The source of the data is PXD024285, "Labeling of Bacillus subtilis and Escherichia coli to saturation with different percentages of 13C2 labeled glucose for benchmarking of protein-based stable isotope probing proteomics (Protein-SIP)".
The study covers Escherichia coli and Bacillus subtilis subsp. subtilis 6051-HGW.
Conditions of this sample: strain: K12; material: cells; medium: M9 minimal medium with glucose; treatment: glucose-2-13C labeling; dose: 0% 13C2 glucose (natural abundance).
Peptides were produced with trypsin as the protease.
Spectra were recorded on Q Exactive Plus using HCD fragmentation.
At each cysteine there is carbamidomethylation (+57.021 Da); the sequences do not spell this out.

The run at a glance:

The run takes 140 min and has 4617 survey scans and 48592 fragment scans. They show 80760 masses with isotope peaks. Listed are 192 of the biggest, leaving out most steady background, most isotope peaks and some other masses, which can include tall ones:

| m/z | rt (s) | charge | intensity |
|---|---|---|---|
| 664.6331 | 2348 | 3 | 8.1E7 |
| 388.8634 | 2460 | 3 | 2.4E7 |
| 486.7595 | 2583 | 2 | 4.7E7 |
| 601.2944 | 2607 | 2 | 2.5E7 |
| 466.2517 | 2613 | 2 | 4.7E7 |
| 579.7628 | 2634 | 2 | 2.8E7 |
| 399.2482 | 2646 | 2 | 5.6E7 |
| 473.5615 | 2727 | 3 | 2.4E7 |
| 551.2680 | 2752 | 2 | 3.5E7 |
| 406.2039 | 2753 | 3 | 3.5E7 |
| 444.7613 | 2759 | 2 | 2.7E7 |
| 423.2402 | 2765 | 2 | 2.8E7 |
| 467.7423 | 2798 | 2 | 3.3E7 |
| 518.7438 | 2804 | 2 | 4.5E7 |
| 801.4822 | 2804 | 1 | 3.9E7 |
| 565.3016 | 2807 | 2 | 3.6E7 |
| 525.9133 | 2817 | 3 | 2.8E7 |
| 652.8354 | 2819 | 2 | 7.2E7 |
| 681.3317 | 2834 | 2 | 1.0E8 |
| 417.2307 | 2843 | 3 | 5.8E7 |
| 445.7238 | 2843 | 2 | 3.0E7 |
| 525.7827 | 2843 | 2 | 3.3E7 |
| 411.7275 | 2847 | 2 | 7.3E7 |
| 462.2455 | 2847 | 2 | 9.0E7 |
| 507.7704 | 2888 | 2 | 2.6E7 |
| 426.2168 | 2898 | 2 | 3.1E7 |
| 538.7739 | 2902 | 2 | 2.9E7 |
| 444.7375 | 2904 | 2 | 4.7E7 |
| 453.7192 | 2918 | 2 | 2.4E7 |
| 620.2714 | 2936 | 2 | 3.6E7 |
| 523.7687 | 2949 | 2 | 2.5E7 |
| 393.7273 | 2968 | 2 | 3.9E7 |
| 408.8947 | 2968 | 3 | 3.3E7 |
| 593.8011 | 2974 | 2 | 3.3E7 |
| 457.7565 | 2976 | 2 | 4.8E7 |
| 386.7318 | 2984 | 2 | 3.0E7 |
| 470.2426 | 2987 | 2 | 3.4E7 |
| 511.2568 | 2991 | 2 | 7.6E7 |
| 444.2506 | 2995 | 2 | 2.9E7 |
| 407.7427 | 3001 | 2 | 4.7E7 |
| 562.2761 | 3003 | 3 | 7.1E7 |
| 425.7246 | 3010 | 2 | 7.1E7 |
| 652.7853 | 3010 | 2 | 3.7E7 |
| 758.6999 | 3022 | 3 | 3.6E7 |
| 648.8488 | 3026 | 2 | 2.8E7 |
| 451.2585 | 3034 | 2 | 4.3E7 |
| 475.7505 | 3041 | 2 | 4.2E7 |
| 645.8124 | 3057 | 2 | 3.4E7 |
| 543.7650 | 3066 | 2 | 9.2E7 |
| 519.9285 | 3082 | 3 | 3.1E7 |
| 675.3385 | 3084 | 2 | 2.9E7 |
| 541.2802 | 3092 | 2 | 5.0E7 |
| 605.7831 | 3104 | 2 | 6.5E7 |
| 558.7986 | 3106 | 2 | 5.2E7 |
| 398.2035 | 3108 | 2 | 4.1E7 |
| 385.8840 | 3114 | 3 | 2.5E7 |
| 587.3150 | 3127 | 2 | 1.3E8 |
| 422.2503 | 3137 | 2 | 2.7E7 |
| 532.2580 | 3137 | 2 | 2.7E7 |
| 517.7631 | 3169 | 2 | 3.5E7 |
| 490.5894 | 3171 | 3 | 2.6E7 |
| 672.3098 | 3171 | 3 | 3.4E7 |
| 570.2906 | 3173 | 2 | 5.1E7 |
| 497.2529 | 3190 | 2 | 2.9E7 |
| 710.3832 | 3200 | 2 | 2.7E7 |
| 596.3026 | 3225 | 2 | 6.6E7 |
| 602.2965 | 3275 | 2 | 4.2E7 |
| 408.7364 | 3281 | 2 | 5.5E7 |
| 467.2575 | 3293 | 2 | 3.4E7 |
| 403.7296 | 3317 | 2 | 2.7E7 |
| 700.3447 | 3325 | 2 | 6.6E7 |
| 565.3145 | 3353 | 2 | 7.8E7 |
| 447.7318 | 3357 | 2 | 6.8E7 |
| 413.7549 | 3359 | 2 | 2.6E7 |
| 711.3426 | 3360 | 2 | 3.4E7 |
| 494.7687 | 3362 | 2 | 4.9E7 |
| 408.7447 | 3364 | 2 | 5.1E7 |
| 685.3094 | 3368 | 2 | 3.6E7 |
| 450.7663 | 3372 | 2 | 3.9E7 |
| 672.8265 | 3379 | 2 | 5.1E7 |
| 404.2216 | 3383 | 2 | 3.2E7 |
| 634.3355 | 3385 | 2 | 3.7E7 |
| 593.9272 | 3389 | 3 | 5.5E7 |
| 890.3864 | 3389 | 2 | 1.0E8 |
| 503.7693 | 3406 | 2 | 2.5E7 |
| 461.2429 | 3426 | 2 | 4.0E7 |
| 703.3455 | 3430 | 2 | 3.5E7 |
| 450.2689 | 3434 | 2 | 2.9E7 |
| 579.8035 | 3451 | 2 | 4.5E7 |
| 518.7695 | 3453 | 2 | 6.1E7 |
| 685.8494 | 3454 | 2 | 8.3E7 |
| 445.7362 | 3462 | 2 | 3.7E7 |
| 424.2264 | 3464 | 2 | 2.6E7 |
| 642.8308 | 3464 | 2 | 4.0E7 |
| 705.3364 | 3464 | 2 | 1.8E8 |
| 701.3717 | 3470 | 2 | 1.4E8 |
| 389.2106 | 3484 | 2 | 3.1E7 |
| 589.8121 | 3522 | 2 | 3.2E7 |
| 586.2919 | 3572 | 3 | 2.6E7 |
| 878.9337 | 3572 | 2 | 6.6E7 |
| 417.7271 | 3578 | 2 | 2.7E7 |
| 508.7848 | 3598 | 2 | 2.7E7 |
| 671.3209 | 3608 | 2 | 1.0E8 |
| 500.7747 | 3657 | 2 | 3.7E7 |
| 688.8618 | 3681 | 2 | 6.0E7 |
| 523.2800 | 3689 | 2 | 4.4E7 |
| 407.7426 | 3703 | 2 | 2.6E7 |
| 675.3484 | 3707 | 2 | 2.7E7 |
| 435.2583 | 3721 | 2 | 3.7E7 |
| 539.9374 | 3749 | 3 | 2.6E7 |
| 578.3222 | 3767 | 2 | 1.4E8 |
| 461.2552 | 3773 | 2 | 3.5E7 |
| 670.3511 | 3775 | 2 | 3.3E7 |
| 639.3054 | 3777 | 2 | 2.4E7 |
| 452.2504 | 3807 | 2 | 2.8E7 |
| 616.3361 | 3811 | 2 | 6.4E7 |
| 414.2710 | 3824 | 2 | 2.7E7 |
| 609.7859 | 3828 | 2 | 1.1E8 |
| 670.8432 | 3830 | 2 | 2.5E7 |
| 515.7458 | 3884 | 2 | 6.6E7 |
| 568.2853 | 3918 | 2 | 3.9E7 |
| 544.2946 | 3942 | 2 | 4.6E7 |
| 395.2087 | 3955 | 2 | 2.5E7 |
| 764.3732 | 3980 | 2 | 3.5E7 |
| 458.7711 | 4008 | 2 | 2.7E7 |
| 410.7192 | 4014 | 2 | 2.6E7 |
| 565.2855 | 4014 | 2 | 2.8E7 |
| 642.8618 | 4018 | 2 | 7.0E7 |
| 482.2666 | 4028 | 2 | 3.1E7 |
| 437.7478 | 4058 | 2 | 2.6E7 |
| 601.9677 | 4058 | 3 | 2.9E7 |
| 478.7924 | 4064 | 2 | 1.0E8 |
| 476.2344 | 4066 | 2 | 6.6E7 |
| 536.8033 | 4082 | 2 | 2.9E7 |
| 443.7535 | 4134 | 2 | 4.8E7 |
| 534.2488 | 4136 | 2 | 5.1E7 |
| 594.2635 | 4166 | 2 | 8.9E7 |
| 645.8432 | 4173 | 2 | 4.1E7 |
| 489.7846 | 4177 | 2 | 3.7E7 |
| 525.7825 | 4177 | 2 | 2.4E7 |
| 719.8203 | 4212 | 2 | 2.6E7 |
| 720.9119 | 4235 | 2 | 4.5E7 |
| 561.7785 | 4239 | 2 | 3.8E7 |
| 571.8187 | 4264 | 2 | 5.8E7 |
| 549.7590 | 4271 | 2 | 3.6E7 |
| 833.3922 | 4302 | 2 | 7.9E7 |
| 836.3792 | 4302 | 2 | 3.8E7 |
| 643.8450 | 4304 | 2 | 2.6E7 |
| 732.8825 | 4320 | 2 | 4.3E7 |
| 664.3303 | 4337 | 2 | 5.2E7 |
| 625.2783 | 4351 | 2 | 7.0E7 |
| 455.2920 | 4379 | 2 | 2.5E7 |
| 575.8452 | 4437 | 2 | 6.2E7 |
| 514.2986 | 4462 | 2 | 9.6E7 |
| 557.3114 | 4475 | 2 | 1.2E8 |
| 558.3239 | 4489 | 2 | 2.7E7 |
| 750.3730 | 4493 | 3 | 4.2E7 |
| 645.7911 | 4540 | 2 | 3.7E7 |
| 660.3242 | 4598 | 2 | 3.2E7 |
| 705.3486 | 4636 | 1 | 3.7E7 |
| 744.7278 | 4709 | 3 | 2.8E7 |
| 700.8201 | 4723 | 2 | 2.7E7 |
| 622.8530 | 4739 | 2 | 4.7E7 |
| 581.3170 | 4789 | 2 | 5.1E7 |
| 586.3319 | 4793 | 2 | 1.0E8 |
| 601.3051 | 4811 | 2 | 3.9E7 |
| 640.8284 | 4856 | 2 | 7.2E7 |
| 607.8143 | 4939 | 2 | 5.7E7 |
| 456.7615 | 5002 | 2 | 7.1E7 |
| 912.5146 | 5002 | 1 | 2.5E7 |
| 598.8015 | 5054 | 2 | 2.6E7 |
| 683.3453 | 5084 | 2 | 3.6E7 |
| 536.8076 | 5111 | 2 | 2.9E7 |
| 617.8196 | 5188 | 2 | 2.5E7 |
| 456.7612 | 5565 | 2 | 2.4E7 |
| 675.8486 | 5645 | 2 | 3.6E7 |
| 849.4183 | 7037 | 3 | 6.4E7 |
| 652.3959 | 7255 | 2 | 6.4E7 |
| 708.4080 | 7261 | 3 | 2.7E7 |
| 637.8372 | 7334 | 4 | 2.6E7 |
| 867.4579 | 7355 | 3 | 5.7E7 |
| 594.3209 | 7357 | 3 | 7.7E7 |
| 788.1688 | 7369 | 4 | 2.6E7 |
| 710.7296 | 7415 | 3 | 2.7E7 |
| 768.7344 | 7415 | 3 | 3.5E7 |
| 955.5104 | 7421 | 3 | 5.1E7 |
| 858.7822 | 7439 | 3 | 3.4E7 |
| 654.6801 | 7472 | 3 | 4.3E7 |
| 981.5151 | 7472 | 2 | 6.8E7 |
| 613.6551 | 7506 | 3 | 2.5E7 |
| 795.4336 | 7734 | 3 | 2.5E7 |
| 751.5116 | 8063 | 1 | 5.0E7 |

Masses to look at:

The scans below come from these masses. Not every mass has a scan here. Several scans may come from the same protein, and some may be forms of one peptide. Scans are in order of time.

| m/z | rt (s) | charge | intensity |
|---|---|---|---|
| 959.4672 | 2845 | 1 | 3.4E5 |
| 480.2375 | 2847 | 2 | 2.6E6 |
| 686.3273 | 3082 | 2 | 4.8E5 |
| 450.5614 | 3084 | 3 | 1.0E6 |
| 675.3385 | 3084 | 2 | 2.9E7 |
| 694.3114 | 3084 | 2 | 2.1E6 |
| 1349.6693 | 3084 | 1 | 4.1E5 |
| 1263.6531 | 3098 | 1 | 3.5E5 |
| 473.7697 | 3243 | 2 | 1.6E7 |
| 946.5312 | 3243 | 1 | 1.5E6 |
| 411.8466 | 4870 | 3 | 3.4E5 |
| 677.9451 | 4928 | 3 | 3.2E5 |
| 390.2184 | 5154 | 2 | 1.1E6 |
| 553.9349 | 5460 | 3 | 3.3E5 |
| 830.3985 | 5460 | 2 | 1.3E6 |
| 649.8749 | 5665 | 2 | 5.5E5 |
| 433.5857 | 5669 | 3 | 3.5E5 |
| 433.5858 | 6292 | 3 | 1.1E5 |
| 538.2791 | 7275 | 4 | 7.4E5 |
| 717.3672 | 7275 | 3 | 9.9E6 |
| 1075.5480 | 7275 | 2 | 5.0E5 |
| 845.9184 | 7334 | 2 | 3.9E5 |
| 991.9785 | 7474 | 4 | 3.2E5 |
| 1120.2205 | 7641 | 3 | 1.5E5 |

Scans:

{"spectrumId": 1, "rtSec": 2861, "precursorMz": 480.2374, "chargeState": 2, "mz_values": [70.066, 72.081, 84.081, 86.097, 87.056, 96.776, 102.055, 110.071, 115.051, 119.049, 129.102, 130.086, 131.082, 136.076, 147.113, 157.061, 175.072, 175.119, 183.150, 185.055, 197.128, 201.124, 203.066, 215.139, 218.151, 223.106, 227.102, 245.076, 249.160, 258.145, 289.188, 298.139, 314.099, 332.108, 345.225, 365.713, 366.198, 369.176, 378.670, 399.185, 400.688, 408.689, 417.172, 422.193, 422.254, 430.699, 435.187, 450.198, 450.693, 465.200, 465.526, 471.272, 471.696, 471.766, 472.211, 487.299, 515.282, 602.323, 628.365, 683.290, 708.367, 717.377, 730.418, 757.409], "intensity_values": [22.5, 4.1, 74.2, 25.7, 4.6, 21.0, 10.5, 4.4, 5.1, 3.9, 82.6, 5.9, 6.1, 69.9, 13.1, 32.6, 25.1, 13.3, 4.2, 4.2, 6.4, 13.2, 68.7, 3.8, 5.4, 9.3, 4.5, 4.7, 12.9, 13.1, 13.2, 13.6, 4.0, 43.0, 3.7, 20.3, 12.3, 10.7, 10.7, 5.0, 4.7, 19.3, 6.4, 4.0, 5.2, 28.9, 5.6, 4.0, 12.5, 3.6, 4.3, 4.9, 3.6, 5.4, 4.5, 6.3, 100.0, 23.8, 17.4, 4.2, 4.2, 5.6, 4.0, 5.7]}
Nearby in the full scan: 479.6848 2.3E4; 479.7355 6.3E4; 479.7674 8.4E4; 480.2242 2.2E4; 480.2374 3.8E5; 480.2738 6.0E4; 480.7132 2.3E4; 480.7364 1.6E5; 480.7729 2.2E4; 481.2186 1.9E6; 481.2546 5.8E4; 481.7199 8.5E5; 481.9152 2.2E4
Peak annotations:
70.066	imm. P
84.081	imm. K-NH3
86.097	imm. L/I
102.055	imm. E
129.102	y1-H2O
130.086	y1-NH3
147.113	y1
175.072	a2
185.055	b2-H2O
201.124	y2-NH3
203.066	b2
218.151	y2
258.145	y5²⁺
289.188	y3
298.139	PEA internal
314.099	b3-H2O
332.108	b3
369.176	PEAA internal
515.282	y5
628.365	y6
757.409	y7
Candidate: SDEIPEAAK [99%]

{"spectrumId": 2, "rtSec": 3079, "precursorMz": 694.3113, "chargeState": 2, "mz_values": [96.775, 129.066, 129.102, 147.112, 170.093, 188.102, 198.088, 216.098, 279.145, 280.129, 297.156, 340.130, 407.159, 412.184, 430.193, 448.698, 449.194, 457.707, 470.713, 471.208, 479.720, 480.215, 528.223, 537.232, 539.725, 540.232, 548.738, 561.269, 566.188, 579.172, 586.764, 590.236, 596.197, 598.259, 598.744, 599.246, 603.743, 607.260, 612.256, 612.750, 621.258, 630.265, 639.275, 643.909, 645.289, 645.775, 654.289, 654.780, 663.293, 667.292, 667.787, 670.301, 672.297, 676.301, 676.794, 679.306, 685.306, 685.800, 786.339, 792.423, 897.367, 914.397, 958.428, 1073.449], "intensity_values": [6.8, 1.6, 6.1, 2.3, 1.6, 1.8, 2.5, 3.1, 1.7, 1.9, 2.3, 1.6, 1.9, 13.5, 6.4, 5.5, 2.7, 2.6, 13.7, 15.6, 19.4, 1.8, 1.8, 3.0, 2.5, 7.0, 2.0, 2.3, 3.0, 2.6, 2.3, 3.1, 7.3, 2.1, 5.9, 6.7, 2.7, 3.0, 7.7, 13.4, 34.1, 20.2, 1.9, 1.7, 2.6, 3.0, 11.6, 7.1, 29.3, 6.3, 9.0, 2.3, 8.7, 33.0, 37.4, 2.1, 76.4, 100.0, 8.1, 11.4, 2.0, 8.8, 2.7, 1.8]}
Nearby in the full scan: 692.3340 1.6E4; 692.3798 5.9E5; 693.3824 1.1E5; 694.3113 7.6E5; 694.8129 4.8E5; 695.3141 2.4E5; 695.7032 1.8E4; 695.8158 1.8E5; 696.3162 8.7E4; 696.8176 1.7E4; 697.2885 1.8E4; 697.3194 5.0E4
Peak annotations: no ion series assigned
Candidate: unknown

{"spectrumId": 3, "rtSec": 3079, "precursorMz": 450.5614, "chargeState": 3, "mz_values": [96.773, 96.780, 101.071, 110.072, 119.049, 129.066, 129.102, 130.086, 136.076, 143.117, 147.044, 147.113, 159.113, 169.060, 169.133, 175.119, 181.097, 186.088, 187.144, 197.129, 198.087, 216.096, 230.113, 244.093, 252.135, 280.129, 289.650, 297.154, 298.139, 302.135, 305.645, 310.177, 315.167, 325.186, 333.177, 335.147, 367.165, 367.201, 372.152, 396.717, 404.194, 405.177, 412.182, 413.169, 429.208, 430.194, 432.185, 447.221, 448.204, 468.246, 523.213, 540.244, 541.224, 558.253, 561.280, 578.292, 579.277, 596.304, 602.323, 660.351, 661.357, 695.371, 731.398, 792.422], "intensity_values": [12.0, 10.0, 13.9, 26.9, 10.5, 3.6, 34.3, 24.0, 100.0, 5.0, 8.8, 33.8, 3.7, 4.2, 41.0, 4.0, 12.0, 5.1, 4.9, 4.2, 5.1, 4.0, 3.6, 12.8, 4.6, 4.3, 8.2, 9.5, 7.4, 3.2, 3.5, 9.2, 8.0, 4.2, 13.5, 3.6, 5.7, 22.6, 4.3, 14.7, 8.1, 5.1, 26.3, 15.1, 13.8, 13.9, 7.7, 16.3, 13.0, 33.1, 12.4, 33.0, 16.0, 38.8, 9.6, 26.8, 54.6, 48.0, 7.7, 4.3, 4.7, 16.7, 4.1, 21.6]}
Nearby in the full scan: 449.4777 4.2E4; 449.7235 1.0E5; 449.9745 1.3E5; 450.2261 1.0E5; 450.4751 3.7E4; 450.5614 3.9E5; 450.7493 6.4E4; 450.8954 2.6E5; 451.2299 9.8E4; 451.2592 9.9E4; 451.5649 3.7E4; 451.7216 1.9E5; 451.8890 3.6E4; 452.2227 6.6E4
Peak annotations:
101.071	a1
129.102	y1-H2O
130.086	y1-NH3
136.076	imm. Y
147.113	y1
169.133	PV-CO internal
197.129	PV internal
198.087	b2-H2O
216.096	b2
230.113	QT internal
244.093	DQ internal
289.650	y5-H2O²⁺
297.154	b3-H2O
298.139	b3-NH3
302.135	SVD internal
310.177	y2
315.167	b3
325.186	QPV internal
367.201	y3
396.717	y7²⁺
412.182	b4-H2O
413.169	b4-NH3
430.194	b4
468.246	y4
540.244	b5-H2O
541.224	b5-NH3
558.253	b5
578.292	y5-H2O
579.277	y5-NH3
596.304	y5
695.371	y6
792.422	y7
Candidate: QSVDQPVQTGYK [99%]

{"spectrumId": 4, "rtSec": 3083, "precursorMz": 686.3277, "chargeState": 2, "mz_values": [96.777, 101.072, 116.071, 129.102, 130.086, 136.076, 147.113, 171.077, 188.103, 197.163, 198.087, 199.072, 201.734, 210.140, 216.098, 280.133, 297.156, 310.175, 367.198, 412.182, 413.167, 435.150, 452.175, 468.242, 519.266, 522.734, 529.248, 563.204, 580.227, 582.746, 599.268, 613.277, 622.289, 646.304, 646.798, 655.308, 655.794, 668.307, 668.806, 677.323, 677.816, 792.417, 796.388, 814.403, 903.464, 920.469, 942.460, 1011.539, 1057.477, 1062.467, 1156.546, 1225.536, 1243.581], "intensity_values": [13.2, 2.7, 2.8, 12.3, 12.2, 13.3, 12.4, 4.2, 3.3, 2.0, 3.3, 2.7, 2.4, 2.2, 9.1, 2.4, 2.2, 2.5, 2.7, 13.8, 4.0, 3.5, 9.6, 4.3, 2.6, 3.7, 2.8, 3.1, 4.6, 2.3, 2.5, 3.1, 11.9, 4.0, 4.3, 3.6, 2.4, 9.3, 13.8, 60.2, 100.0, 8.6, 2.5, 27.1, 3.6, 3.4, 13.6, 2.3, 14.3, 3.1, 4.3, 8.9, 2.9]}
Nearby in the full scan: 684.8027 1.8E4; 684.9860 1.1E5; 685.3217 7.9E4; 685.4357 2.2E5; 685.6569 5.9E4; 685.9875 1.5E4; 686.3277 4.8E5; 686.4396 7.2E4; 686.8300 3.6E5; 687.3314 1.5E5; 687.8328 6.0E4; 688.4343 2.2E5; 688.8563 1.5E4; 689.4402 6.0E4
Against scan 3, the neutral mass is about 21.98 Da heavier. Recurring here: scan 3's b2, y1, y2, y3, y4 and y7. Shifted by that mass: that scan's b4 to 452.175, b5 to 580.227.
Peak annotations:
101.072	a1
129.102	y1-H2O
130.086	y1-NH3
136.076	imm. Y
147.113	y1
188.103	a2
198.087	b2-H2O
199.072	b2-NH3
216.098	b2
297.156	b3-H2O
310.175	y2
367.198	y3
435.150	b4-NH3
452.175	b4
468.242	y4
529.248	y9²⁺
563.204	b5-NH3
580.227	b5
622.289	y11²⁺
677.323	precursor-H2O²⁺
677.816	precursor-NH3²⁺
792.417	y7
903.464	y8-NH3
920.469	y8
1057.477	y9
1062.467	b10
1156.546	y10
1225.536	b11
1243.581	y11
Candidate: QSVDQPVQTGYK with a sodium ion in place of a proton (+21.982 Da) (unlocalised) [90%]

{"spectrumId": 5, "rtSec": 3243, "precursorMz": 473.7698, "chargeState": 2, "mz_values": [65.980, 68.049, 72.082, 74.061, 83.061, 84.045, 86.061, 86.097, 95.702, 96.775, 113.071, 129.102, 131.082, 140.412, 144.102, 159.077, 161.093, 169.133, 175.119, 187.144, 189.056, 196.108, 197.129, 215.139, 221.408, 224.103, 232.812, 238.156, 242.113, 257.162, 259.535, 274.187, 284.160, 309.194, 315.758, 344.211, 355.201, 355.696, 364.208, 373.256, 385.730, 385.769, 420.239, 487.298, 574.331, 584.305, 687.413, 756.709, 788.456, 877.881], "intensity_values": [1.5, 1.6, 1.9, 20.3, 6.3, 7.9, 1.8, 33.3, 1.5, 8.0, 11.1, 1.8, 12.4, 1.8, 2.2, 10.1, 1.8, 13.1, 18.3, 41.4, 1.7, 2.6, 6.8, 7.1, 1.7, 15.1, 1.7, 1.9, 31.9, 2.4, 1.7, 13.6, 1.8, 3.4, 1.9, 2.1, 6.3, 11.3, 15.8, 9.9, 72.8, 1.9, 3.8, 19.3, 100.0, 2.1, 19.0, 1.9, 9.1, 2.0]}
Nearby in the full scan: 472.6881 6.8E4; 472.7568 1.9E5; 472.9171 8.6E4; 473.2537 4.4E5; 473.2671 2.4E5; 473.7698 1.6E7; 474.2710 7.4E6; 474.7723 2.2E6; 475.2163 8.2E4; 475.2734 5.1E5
Peak annotations:
72.082	imm. V
74.061	imm. T
86.097	imm. L/I
131.082	a2
159.077	b2
175.119	y1
187.144	TI-CO internal
197.129	TI-H2O internal
215.139	TI internal
242.113	b3-H2O
257.162	y2-NH3
274.187	y2
344.211	y6²⁺
355.201	b4-H2O
373.256	y3
385.730	y7-H2O²⁺
487.298	y4
574.331	y5
687.413	y6
788.456	y7
Candidate: ASTISNVVR [99%]

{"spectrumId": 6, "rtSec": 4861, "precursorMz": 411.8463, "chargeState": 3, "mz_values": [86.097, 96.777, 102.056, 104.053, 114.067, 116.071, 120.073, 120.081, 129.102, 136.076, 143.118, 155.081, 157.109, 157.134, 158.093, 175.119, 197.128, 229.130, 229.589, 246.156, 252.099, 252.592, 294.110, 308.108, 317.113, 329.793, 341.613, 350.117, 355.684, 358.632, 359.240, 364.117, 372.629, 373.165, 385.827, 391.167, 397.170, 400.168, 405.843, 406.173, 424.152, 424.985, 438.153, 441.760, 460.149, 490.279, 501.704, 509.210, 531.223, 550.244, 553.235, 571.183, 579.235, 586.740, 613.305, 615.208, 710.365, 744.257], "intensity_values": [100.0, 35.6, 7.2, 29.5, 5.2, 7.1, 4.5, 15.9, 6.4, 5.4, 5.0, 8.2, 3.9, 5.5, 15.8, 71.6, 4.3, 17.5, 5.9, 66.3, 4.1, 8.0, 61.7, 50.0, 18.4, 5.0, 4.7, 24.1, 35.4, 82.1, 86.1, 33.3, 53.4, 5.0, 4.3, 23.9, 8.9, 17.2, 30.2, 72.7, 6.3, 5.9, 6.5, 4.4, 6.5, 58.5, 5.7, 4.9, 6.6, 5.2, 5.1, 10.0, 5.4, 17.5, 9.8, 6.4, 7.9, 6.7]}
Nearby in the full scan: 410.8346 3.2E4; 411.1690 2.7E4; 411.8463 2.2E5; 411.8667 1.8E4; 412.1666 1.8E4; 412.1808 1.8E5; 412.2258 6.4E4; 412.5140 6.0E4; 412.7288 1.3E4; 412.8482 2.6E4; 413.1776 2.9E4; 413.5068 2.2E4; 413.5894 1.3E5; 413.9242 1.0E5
Peak annotations: no ion series assigned
Candidate: not identified

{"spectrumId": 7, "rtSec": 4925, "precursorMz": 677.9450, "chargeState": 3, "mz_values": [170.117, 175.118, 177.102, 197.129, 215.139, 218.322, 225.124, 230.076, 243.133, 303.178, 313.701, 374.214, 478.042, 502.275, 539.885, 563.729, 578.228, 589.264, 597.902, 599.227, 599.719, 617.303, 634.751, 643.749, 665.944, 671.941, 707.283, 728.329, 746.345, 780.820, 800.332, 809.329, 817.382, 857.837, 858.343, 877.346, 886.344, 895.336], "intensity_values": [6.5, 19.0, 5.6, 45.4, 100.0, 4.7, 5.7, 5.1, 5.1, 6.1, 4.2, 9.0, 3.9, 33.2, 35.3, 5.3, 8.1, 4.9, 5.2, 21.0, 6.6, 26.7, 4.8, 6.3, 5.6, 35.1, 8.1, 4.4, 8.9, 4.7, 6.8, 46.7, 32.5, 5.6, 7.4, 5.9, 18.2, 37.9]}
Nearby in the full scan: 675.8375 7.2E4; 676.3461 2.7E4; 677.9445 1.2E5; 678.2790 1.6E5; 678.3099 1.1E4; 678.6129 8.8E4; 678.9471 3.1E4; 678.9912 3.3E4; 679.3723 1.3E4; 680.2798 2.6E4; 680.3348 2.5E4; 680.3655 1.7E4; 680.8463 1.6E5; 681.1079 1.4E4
Peak annotations: no ion series assigned
Candidate: unassigned

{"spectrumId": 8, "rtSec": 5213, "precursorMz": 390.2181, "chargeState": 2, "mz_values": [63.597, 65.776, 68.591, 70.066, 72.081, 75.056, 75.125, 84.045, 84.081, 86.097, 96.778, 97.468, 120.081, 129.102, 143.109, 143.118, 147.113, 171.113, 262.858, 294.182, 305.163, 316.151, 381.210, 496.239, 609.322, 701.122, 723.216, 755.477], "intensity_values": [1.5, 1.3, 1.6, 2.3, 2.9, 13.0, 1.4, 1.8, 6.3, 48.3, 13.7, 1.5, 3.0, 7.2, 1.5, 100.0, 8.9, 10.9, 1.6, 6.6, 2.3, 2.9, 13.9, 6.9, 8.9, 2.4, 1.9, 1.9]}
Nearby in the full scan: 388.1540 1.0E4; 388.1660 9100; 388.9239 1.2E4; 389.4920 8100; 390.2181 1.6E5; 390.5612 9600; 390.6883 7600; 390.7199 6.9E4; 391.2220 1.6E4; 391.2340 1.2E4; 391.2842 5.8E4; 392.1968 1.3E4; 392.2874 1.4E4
Peak annotations:
84.081	imm. K-NH3
86.097	imm. L/I
120.081	imm. F
129.102	y1-H2O
143.118	a2
147.113	y1
171.113	b2
294.182	y2
305.163	y5²⁺
316.151	LDS internal
381.210	y3
496.239	y4
609.322	y5
Candidate: GILDSFK [99%]

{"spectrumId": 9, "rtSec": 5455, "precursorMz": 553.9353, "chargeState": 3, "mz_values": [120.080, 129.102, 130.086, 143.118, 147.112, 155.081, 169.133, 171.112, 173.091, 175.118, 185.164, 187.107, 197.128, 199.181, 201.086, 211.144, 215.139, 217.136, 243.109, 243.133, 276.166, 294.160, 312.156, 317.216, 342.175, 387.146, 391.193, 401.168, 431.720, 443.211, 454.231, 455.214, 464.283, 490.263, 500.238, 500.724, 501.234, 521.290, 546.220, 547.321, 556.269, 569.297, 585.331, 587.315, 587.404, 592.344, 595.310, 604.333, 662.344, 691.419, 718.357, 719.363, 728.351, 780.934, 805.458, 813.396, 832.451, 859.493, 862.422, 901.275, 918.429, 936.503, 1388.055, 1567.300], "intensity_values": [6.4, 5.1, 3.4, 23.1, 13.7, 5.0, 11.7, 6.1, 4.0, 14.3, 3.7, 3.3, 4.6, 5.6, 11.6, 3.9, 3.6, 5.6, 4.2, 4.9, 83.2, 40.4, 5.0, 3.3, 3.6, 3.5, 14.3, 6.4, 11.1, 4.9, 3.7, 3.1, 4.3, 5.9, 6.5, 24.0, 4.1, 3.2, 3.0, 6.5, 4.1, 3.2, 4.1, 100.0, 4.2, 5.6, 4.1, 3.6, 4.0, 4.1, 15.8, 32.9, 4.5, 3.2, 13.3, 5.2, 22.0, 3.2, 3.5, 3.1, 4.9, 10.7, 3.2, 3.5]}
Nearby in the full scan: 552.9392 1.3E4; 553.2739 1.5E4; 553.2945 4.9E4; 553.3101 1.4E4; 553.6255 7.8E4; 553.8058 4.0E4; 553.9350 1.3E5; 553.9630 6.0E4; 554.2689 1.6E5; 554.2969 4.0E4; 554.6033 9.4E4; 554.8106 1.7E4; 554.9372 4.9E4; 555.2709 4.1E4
Peak annotations:
143.118	a2
169.133	PV-CO internal
171.112	b2
173.091	EA-CO internal
175.118	y1
197.128	PV internal
201.086	EA internal
215.139	LE-CO internal
243.133	LE internal
276.166	y2
294.160	y5²⁺
312.156	PVD internal
391.193	y3
401.168	b4
443.211	DDVL internal
490.263	y4
500.238	b5
569.297	y5-H2O
587.315	y5
595.310	b6-H2O
718.357	y6
813.396	b8
918.429	y8
Candidate: LGDDVLEAEMPVDTR [99%]

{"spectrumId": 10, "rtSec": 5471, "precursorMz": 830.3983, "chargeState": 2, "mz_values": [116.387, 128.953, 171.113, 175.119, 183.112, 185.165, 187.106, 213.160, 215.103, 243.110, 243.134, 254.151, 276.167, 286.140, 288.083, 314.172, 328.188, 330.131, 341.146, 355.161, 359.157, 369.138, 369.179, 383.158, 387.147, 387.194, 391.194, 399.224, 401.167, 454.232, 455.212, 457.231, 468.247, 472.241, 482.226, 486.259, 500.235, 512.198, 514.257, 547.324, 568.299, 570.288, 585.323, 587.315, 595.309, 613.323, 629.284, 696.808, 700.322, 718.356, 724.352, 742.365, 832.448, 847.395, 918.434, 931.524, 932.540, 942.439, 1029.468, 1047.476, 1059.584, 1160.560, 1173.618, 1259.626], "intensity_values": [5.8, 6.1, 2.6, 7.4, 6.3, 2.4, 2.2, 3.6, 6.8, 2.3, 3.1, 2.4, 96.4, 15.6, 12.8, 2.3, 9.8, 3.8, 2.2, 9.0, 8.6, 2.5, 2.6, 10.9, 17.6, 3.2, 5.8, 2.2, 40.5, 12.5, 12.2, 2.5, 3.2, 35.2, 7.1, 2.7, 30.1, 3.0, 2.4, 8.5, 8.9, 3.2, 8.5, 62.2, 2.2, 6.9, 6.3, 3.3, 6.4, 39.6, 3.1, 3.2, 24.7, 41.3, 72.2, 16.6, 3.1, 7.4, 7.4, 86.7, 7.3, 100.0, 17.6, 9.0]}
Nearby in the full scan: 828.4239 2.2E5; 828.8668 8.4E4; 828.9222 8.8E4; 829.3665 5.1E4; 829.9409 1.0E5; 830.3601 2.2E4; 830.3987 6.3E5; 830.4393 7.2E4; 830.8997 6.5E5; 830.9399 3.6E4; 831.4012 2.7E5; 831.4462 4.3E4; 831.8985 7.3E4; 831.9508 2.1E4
Same neutral mass as scan 9, in a different charge state and at about the same time. The peaks in common include that scan's b4, b5, y1, y2, y3, y5, y6 and y8.
Peak annotations:
171.113	b2
175.119	y1
185.165	VL-CO internal
187.106	DV-CO internal
213.160	VL internal
215.103	DV internal
243.134	LE internal
276.167	y2
286.140	b3
288.083	GDD internal
314.172	LEA internal
328.188	DVL internal
330.131	DDV internal
383.158	b4-H2O
391.194	y3
401.167	b4
457.231	DVLE internal
472.241	a5
482.226	b5-H2O
500.235	b5
570.288	y5-NH3
585.323	a6
587.315	y5
595.309	b6-H2O
613.323	b6
718.356	y6
724.352	b7-H2O
742.365	b7
847.395	y7
918.434	y8
942.439	b9
1029.468	y9-H2O
1047.476	y9
1160.560	y10
1259.626	y11
Candidate: LGDDVLEAEMPVDTR [99%]

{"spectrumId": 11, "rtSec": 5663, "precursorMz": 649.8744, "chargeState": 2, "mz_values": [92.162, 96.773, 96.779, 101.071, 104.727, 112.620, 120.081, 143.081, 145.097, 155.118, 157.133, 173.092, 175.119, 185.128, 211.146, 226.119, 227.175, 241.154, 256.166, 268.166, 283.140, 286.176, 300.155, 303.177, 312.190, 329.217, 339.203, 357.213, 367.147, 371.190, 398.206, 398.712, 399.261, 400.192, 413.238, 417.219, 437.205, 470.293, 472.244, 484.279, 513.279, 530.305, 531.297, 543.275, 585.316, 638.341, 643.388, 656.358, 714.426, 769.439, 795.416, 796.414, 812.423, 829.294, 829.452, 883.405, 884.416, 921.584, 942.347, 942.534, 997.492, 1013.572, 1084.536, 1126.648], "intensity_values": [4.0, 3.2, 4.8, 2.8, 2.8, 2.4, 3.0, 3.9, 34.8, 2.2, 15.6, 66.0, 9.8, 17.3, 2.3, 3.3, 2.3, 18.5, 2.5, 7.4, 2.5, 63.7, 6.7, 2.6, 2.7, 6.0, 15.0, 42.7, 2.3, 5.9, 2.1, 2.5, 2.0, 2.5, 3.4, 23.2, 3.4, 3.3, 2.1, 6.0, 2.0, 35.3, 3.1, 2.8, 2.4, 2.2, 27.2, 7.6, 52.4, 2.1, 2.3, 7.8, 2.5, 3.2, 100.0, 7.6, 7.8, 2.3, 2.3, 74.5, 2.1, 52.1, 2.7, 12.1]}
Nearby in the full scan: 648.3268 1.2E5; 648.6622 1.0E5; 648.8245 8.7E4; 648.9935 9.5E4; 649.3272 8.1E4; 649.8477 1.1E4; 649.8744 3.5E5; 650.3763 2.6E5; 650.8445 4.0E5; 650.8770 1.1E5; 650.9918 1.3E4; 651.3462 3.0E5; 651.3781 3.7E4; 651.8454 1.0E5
Peak annotations:
101.071	imm. Q
145.097	a2
157.133	AL-CO internal
173.092	b2
175.119	y1
185.128	AL internal
227.175	II internal
256.166	ALA internal
268.166	b3-H2O
286.176	b3
300.155	AID internal
303.177	y2
329.217	a4
339.203	b4-H2O
357.213	b4
371.190	AIDA internal
400.192	y3-NH3
413.238	LAID internal
417.219	y3
470.293	b5
513.279	y4-NH3
530.305	y4
585.316	b6
638.341	b7-H2O
643.388	y5
656.358	b7
714.426	y6
769.439	b8
812.423	y7-NH3
829.452	y7
942.534	y8
1013.572	y9
1126.648	y10
Candidate: TALAIDAIINQR [99%]

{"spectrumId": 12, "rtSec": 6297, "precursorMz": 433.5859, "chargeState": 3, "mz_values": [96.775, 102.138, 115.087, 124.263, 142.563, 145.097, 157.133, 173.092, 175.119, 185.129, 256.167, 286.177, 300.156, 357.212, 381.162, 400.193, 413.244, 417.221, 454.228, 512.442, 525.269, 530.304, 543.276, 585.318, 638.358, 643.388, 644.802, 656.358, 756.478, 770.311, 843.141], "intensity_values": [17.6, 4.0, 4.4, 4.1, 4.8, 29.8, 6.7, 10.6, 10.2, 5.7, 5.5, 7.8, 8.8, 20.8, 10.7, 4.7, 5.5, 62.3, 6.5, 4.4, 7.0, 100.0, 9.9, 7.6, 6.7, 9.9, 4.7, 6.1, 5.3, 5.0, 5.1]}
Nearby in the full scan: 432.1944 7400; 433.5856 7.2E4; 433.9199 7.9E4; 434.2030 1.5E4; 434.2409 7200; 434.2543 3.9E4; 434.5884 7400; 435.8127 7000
The same neutral mass as scan 11, at another charge, but 11 min later. Shared peaks include scan 11's b3, b4, b6, b7, y1, y3, y4 and y5.
Peak annotations:
145.097	a2
157.133	AL-CO internal
173.092	b2
175.119	y1
185.129	AL internal
256.167	ALA internal
286.177	b3
300.156	AID internal
357.212	b4
400.193	y3-NH3
417.221	y3
530.304	y4
585.318	b6
638.358	b7-H2O
643.388	y5
656.358	b7
Candidate: TALAIDAIINQR [99%]

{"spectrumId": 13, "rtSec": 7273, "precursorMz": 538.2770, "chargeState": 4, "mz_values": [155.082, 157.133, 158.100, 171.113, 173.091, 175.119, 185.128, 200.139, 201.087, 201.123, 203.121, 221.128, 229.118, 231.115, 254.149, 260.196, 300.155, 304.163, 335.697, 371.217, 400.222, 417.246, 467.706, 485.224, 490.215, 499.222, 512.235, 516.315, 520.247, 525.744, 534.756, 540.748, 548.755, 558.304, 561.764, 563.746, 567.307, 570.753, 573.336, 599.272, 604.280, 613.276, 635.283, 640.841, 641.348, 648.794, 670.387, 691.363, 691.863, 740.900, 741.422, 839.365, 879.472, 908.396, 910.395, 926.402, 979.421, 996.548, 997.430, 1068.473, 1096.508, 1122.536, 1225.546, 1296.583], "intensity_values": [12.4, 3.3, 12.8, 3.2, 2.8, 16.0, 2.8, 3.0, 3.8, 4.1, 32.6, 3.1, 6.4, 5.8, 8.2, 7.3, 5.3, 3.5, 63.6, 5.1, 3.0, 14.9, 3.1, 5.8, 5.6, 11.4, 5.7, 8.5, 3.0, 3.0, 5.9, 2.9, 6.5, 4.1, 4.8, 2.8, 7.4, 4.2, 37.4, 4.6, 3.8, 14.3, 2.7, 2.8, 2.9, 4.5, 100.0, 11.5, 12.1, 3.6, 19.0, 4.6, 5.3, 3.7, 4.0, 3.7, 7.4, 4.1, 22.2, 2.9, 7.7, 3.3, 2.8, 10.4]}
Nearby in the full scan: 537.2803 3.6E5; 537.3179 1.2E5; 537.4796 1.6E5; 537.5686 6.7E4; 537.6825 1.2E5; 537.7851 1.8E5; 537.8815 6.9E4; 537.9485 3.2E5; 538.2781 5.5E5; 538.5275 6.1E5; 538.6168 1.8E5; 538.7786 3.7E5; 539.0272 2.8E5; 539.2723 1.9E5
Peak annotations:
155.082	b2
157.133	AI-CO internal
171.113	AV internal
173.091	EA-CO internal
175.119	y1
185.128	AI internal
201.087	EA internal
201.123	LD-CO internal
229.118	LD internal
254.149	PGV internal
300.155	AVE internal
304.163	y2
335.697	y6²⁺
371.217	y7²⁺
400.222	y3-NH3
417.246	y3
490.215	b10-H2O²⁺
499.222	b10²⁺
516.315	y4
520.247	b5
548.755	b11²⁺
573.336	y5
604.280	b12-H2O²⁺
613.276	b12²⁺
635.283	b6
648.794	b13²⁺
670.387	y6
741.422	y7
839.365	b8
908.396	b9-H2O
926.402	b9
979.421	b10-H2O
997.430	b10
1096.508	b11
1225.546	b12
1296.583	b13
Candidate: GPLDHDGFSAVEAIAPGVIER [99%]

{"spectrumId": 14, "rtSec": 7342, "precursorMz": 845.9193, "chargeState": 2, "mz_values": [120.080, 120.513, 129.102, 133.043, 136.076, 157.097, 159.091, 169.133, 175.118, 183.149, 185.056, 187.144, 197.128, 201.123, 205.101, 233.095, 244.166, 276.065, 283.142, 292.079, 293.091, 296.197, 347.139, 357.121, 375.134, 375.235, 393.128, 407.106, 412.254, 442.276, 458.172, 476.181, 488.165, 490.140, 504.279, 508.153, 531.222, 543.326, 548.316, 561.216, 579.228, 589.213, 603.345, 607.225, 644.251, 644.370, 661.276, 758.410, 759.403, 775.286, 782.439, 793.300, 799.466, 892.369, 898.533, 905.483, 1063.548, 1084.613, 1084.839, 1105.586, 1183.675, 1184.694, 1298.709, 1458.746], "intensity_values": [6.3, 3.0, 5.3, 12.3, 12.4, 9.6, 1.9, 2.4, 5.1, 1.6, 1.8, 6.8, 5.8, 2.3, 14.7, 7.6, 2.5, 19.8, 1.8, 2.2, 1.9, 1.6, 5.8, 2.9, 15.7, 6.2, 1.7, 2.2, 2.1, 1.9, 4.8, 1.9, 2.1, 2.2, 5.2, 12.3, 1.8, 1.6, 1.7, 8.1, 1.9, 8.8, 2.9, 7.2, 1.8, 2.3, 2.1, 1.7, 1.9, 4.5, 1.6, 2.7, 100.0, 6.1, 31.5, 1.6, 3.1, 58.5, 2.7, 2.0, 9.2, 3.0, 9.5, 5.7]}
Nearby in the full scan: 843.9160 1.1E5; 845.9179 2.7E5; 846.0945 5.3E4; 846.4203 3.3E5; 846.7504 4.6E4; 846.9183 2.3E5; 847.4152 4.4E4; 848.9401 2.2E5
Peak annotations:
133.043	imm. C(cam)
159.091	imm. W
169.133	VP-CO internal
175.118	y1
197.128	VP internal
201.123	SL internal
205.101	a2
233.095	b2
276.065	CD internal
292.079	MC internal
296.197	VPV internal
375.134	CDV internal
375.235	y3
393.128	b3
407.106	MCD internal
490.140	b4-H2O
504.279	y4
508.153	b4
561.216	CDVW internal
579.228	a5
589.213	b5-H2O
603.345	y5
607.225	b5
775.286	b6-H2O
782.439	y7-NH3
793.300	b6
799.466	y7
892.369	b7
898.533	y8
1084.613	y9
1183.675	y10
1298.709	y11
1458.746	y12
Candidate: TMCDVWVPVVESLR [99%]

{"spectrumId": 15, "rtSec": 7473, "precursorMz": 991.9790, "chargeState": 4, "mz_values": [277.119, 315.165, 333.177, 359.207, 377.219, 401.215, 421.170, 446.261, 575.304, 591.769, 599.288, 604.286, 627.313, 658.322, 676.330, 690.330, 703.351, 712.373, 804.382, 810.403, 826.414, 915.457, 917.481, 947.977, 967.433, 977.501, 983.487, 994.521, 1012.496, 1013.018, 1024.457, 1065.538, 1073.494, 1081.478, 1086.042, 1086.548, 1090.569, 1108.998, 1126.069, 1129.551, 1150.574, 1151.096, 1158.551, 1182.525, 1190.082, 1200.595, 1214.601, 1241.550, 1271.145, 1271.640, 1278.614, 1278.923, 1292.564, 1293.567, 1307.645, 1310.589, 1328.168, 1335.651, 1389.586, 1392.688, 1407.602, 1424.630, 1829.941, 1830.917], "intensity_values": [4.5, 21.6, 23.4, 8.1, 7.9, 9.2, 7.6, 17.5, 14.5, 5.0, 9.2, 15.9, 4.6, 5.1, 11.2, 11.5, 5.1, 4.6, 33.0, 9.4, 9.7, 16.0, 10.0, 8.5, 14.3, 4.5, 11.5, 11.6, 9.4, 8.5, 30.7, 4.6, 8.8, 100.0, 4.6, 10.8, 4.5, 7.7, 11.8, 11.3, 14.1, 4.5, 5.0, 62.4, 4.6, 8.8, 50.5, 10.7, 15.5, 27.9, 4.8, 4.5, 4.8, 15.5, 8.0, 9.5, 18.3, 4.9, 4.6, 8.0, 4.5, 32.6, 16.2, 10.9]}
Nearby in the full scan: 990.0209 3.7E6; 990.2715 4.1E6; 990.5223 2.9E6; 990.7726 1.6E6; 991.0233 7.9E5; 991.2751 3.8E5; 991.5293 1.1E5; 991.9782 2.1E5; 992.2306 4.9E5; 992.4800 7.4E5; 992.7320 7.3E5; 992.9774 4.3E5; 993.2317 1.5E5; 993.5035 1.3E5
Peak annotations:
277.119	FE internal
315.165	y3-H2O
333.177	y3
421.170	GSFE internal
446.261	y4
575.304	y5
591.769	y11²⁺
599.288	PLMQE internal
658.322	b7-H2O
676.330	b7
690.330	y6
712.373	PLMQEI internal
915.457	b17²⁺
967.433	y8
1024.457	y9
1081.478	y10
1086.042	b20²⁺
1086.548	b20²⁺ isotope
1182.525	y11
1214.601	b22²⁺
1271.145	b23²⁺
1271.640	b23²⁺ isotope
1292.564	y12-H2O
1293.567	y12-NH3
1310.589	y12
1328.168	b24²⁺
1407.602	y13-NH3
1424.630	y13
Candidate: IGSFEAALLAYVDRDHAPLMQEINQTGGYNDEIEGK [90%]

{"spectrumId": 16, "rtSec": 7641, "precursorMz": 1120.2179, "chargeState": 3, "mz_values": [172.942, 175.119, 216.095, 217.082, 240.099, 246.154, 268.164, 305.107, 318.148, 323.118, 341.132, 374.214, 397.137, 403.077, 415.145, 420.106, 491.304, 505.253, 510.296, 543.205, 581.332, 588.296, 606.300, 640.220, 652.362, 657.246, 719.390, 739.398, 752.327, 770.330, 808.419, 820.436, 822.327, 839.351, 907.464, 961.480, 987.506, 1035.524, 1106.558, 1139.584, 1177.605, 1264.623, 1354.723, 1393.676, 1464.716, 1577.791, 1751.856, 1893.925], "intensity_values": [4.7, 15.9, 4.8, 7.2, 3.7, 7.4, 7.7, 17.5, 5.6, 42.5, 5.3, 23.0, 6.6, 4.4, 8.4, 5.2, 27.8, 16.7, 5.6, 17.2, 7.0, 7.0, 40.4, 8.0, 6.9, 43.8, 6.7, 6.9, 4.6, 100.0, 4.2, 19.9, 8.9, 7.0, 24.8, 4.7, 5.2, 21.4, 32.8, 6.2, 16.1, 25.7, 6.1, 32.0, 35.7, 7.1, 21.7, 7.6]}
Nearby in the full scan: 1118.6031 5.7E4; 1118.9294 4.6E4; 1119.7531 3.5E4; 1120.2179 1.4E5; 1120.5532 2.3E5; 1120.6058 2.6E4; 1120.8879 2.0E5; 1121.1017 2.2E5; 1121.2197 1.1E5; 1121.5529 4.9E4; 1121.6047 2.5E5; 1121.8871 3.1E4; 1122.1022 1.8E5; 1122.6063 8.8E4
Peak annotations:
175.119	y1
216.095	QS internal
217.082	SE internal
246.154	y2
268.164	PVA internal
374.214	y3
397.137	b4-H2O
415.145	b4
505.253	y4
543.205	b5
581.332	PVALEA internal
588.296	y5-H2O
606.300	y5
640.220	b6-NH3
657.246	b6
719.390	y6
770.330	b7
820.436	y7
839.351	b8-H2O
907.464	y8
1035.524	y9
1106.558	y10
1177.605	y11
1264.623	y12
1393.676	y13
1464.716	y14
1577.791	y15
1751.856	y17
1893.925	y19
Candidate: [-17.0265]-QSSEQNLSVPVALEAASSIAESAAQSTITMQAR [99%]

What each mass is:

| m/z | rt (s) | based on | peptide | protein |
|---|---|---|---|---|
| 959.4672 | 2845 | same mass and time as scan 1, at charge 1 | SDEIPEAAK | metJ |
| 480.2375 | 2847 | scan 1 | SDEIPEAAK | metJ |
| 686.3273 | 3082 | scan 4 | QSVDQPVQTGYK, carrying a sodium ion in place of a proton (+21.982 Da) at an undetermined site | atpA |
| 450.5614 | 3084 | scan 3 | QSVDQPVQTGYK | atpA |
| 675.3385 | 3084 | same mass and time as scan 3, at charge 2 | QSVDQPVQTGYK | atpA |
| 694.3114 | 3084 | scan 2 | unknown | - |
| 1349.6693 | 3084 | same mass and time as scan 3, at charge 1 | QSVDQPVQTGYK | atpA |
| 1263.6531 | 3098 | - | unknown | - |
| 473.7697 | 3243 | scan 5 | ASTISNVVR | atpA |
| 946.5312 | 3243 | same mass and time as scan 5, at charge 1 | ASTISNVVR | atpA |
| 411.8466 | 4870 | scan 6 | unknown | - |
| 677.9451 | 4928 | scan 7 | unknown | - |
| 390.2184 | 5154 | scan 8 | GILDSFK | atpA |
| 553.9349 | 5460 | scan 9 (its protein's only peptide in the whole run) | LGDDVLEAEMPVDTR | entH (rests on one peptide) |
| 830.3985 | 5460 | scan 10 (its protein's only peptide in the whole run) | LGDDVLEAEMPVDTR | entH (rests on one peptide) |
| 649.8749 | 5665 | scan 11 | TALAIDAIINQR | atpA |
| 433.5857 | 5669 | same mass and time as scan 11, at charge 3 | TALAIDAIINQR | atpA |
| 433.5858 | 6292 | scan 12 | TALAIDAIINQR | atpA |
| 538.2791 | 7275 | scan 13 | GPLDHDGFSAVEAIAPGVIER | atpA |
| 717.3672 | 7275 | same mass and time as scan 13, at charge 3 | GPLDHDGFSAVEAIAPGVIER | atpA |
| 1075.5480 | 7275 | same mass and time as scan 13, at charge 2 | GPLDHDGFSAVEAIAPGVIER | atpA |
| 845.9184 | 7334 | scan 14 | TMCDVWVPVVESLR | dhaL |
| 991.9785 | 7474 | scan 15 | IGSFEAALLAYVDRDHAPLMQEINQTGGYNDEIEGK | atpA |
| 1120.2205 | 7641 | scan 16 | [-17.0265]-QSSEQNLSVPVALEAASSIAESAAQSTITMQAR | dhaL |

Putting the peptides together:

- Scans 3, 4, 5, 8, 11, 12, 13 and 15: 6 peptides of ATP synthase subunit alpha (atpA, P0ABB2). These scans cover residues 119-151, 176-187, 202-210, 464-499 and 502-508 of its 513 residues.
- Scans 14 and 16: 2 peptides of PEP-dependent dihydroxyacetone kinase, ADP-binding subunit DhaL (dhaL, P76014). These scans cover residues 129-175 of its 210 residues.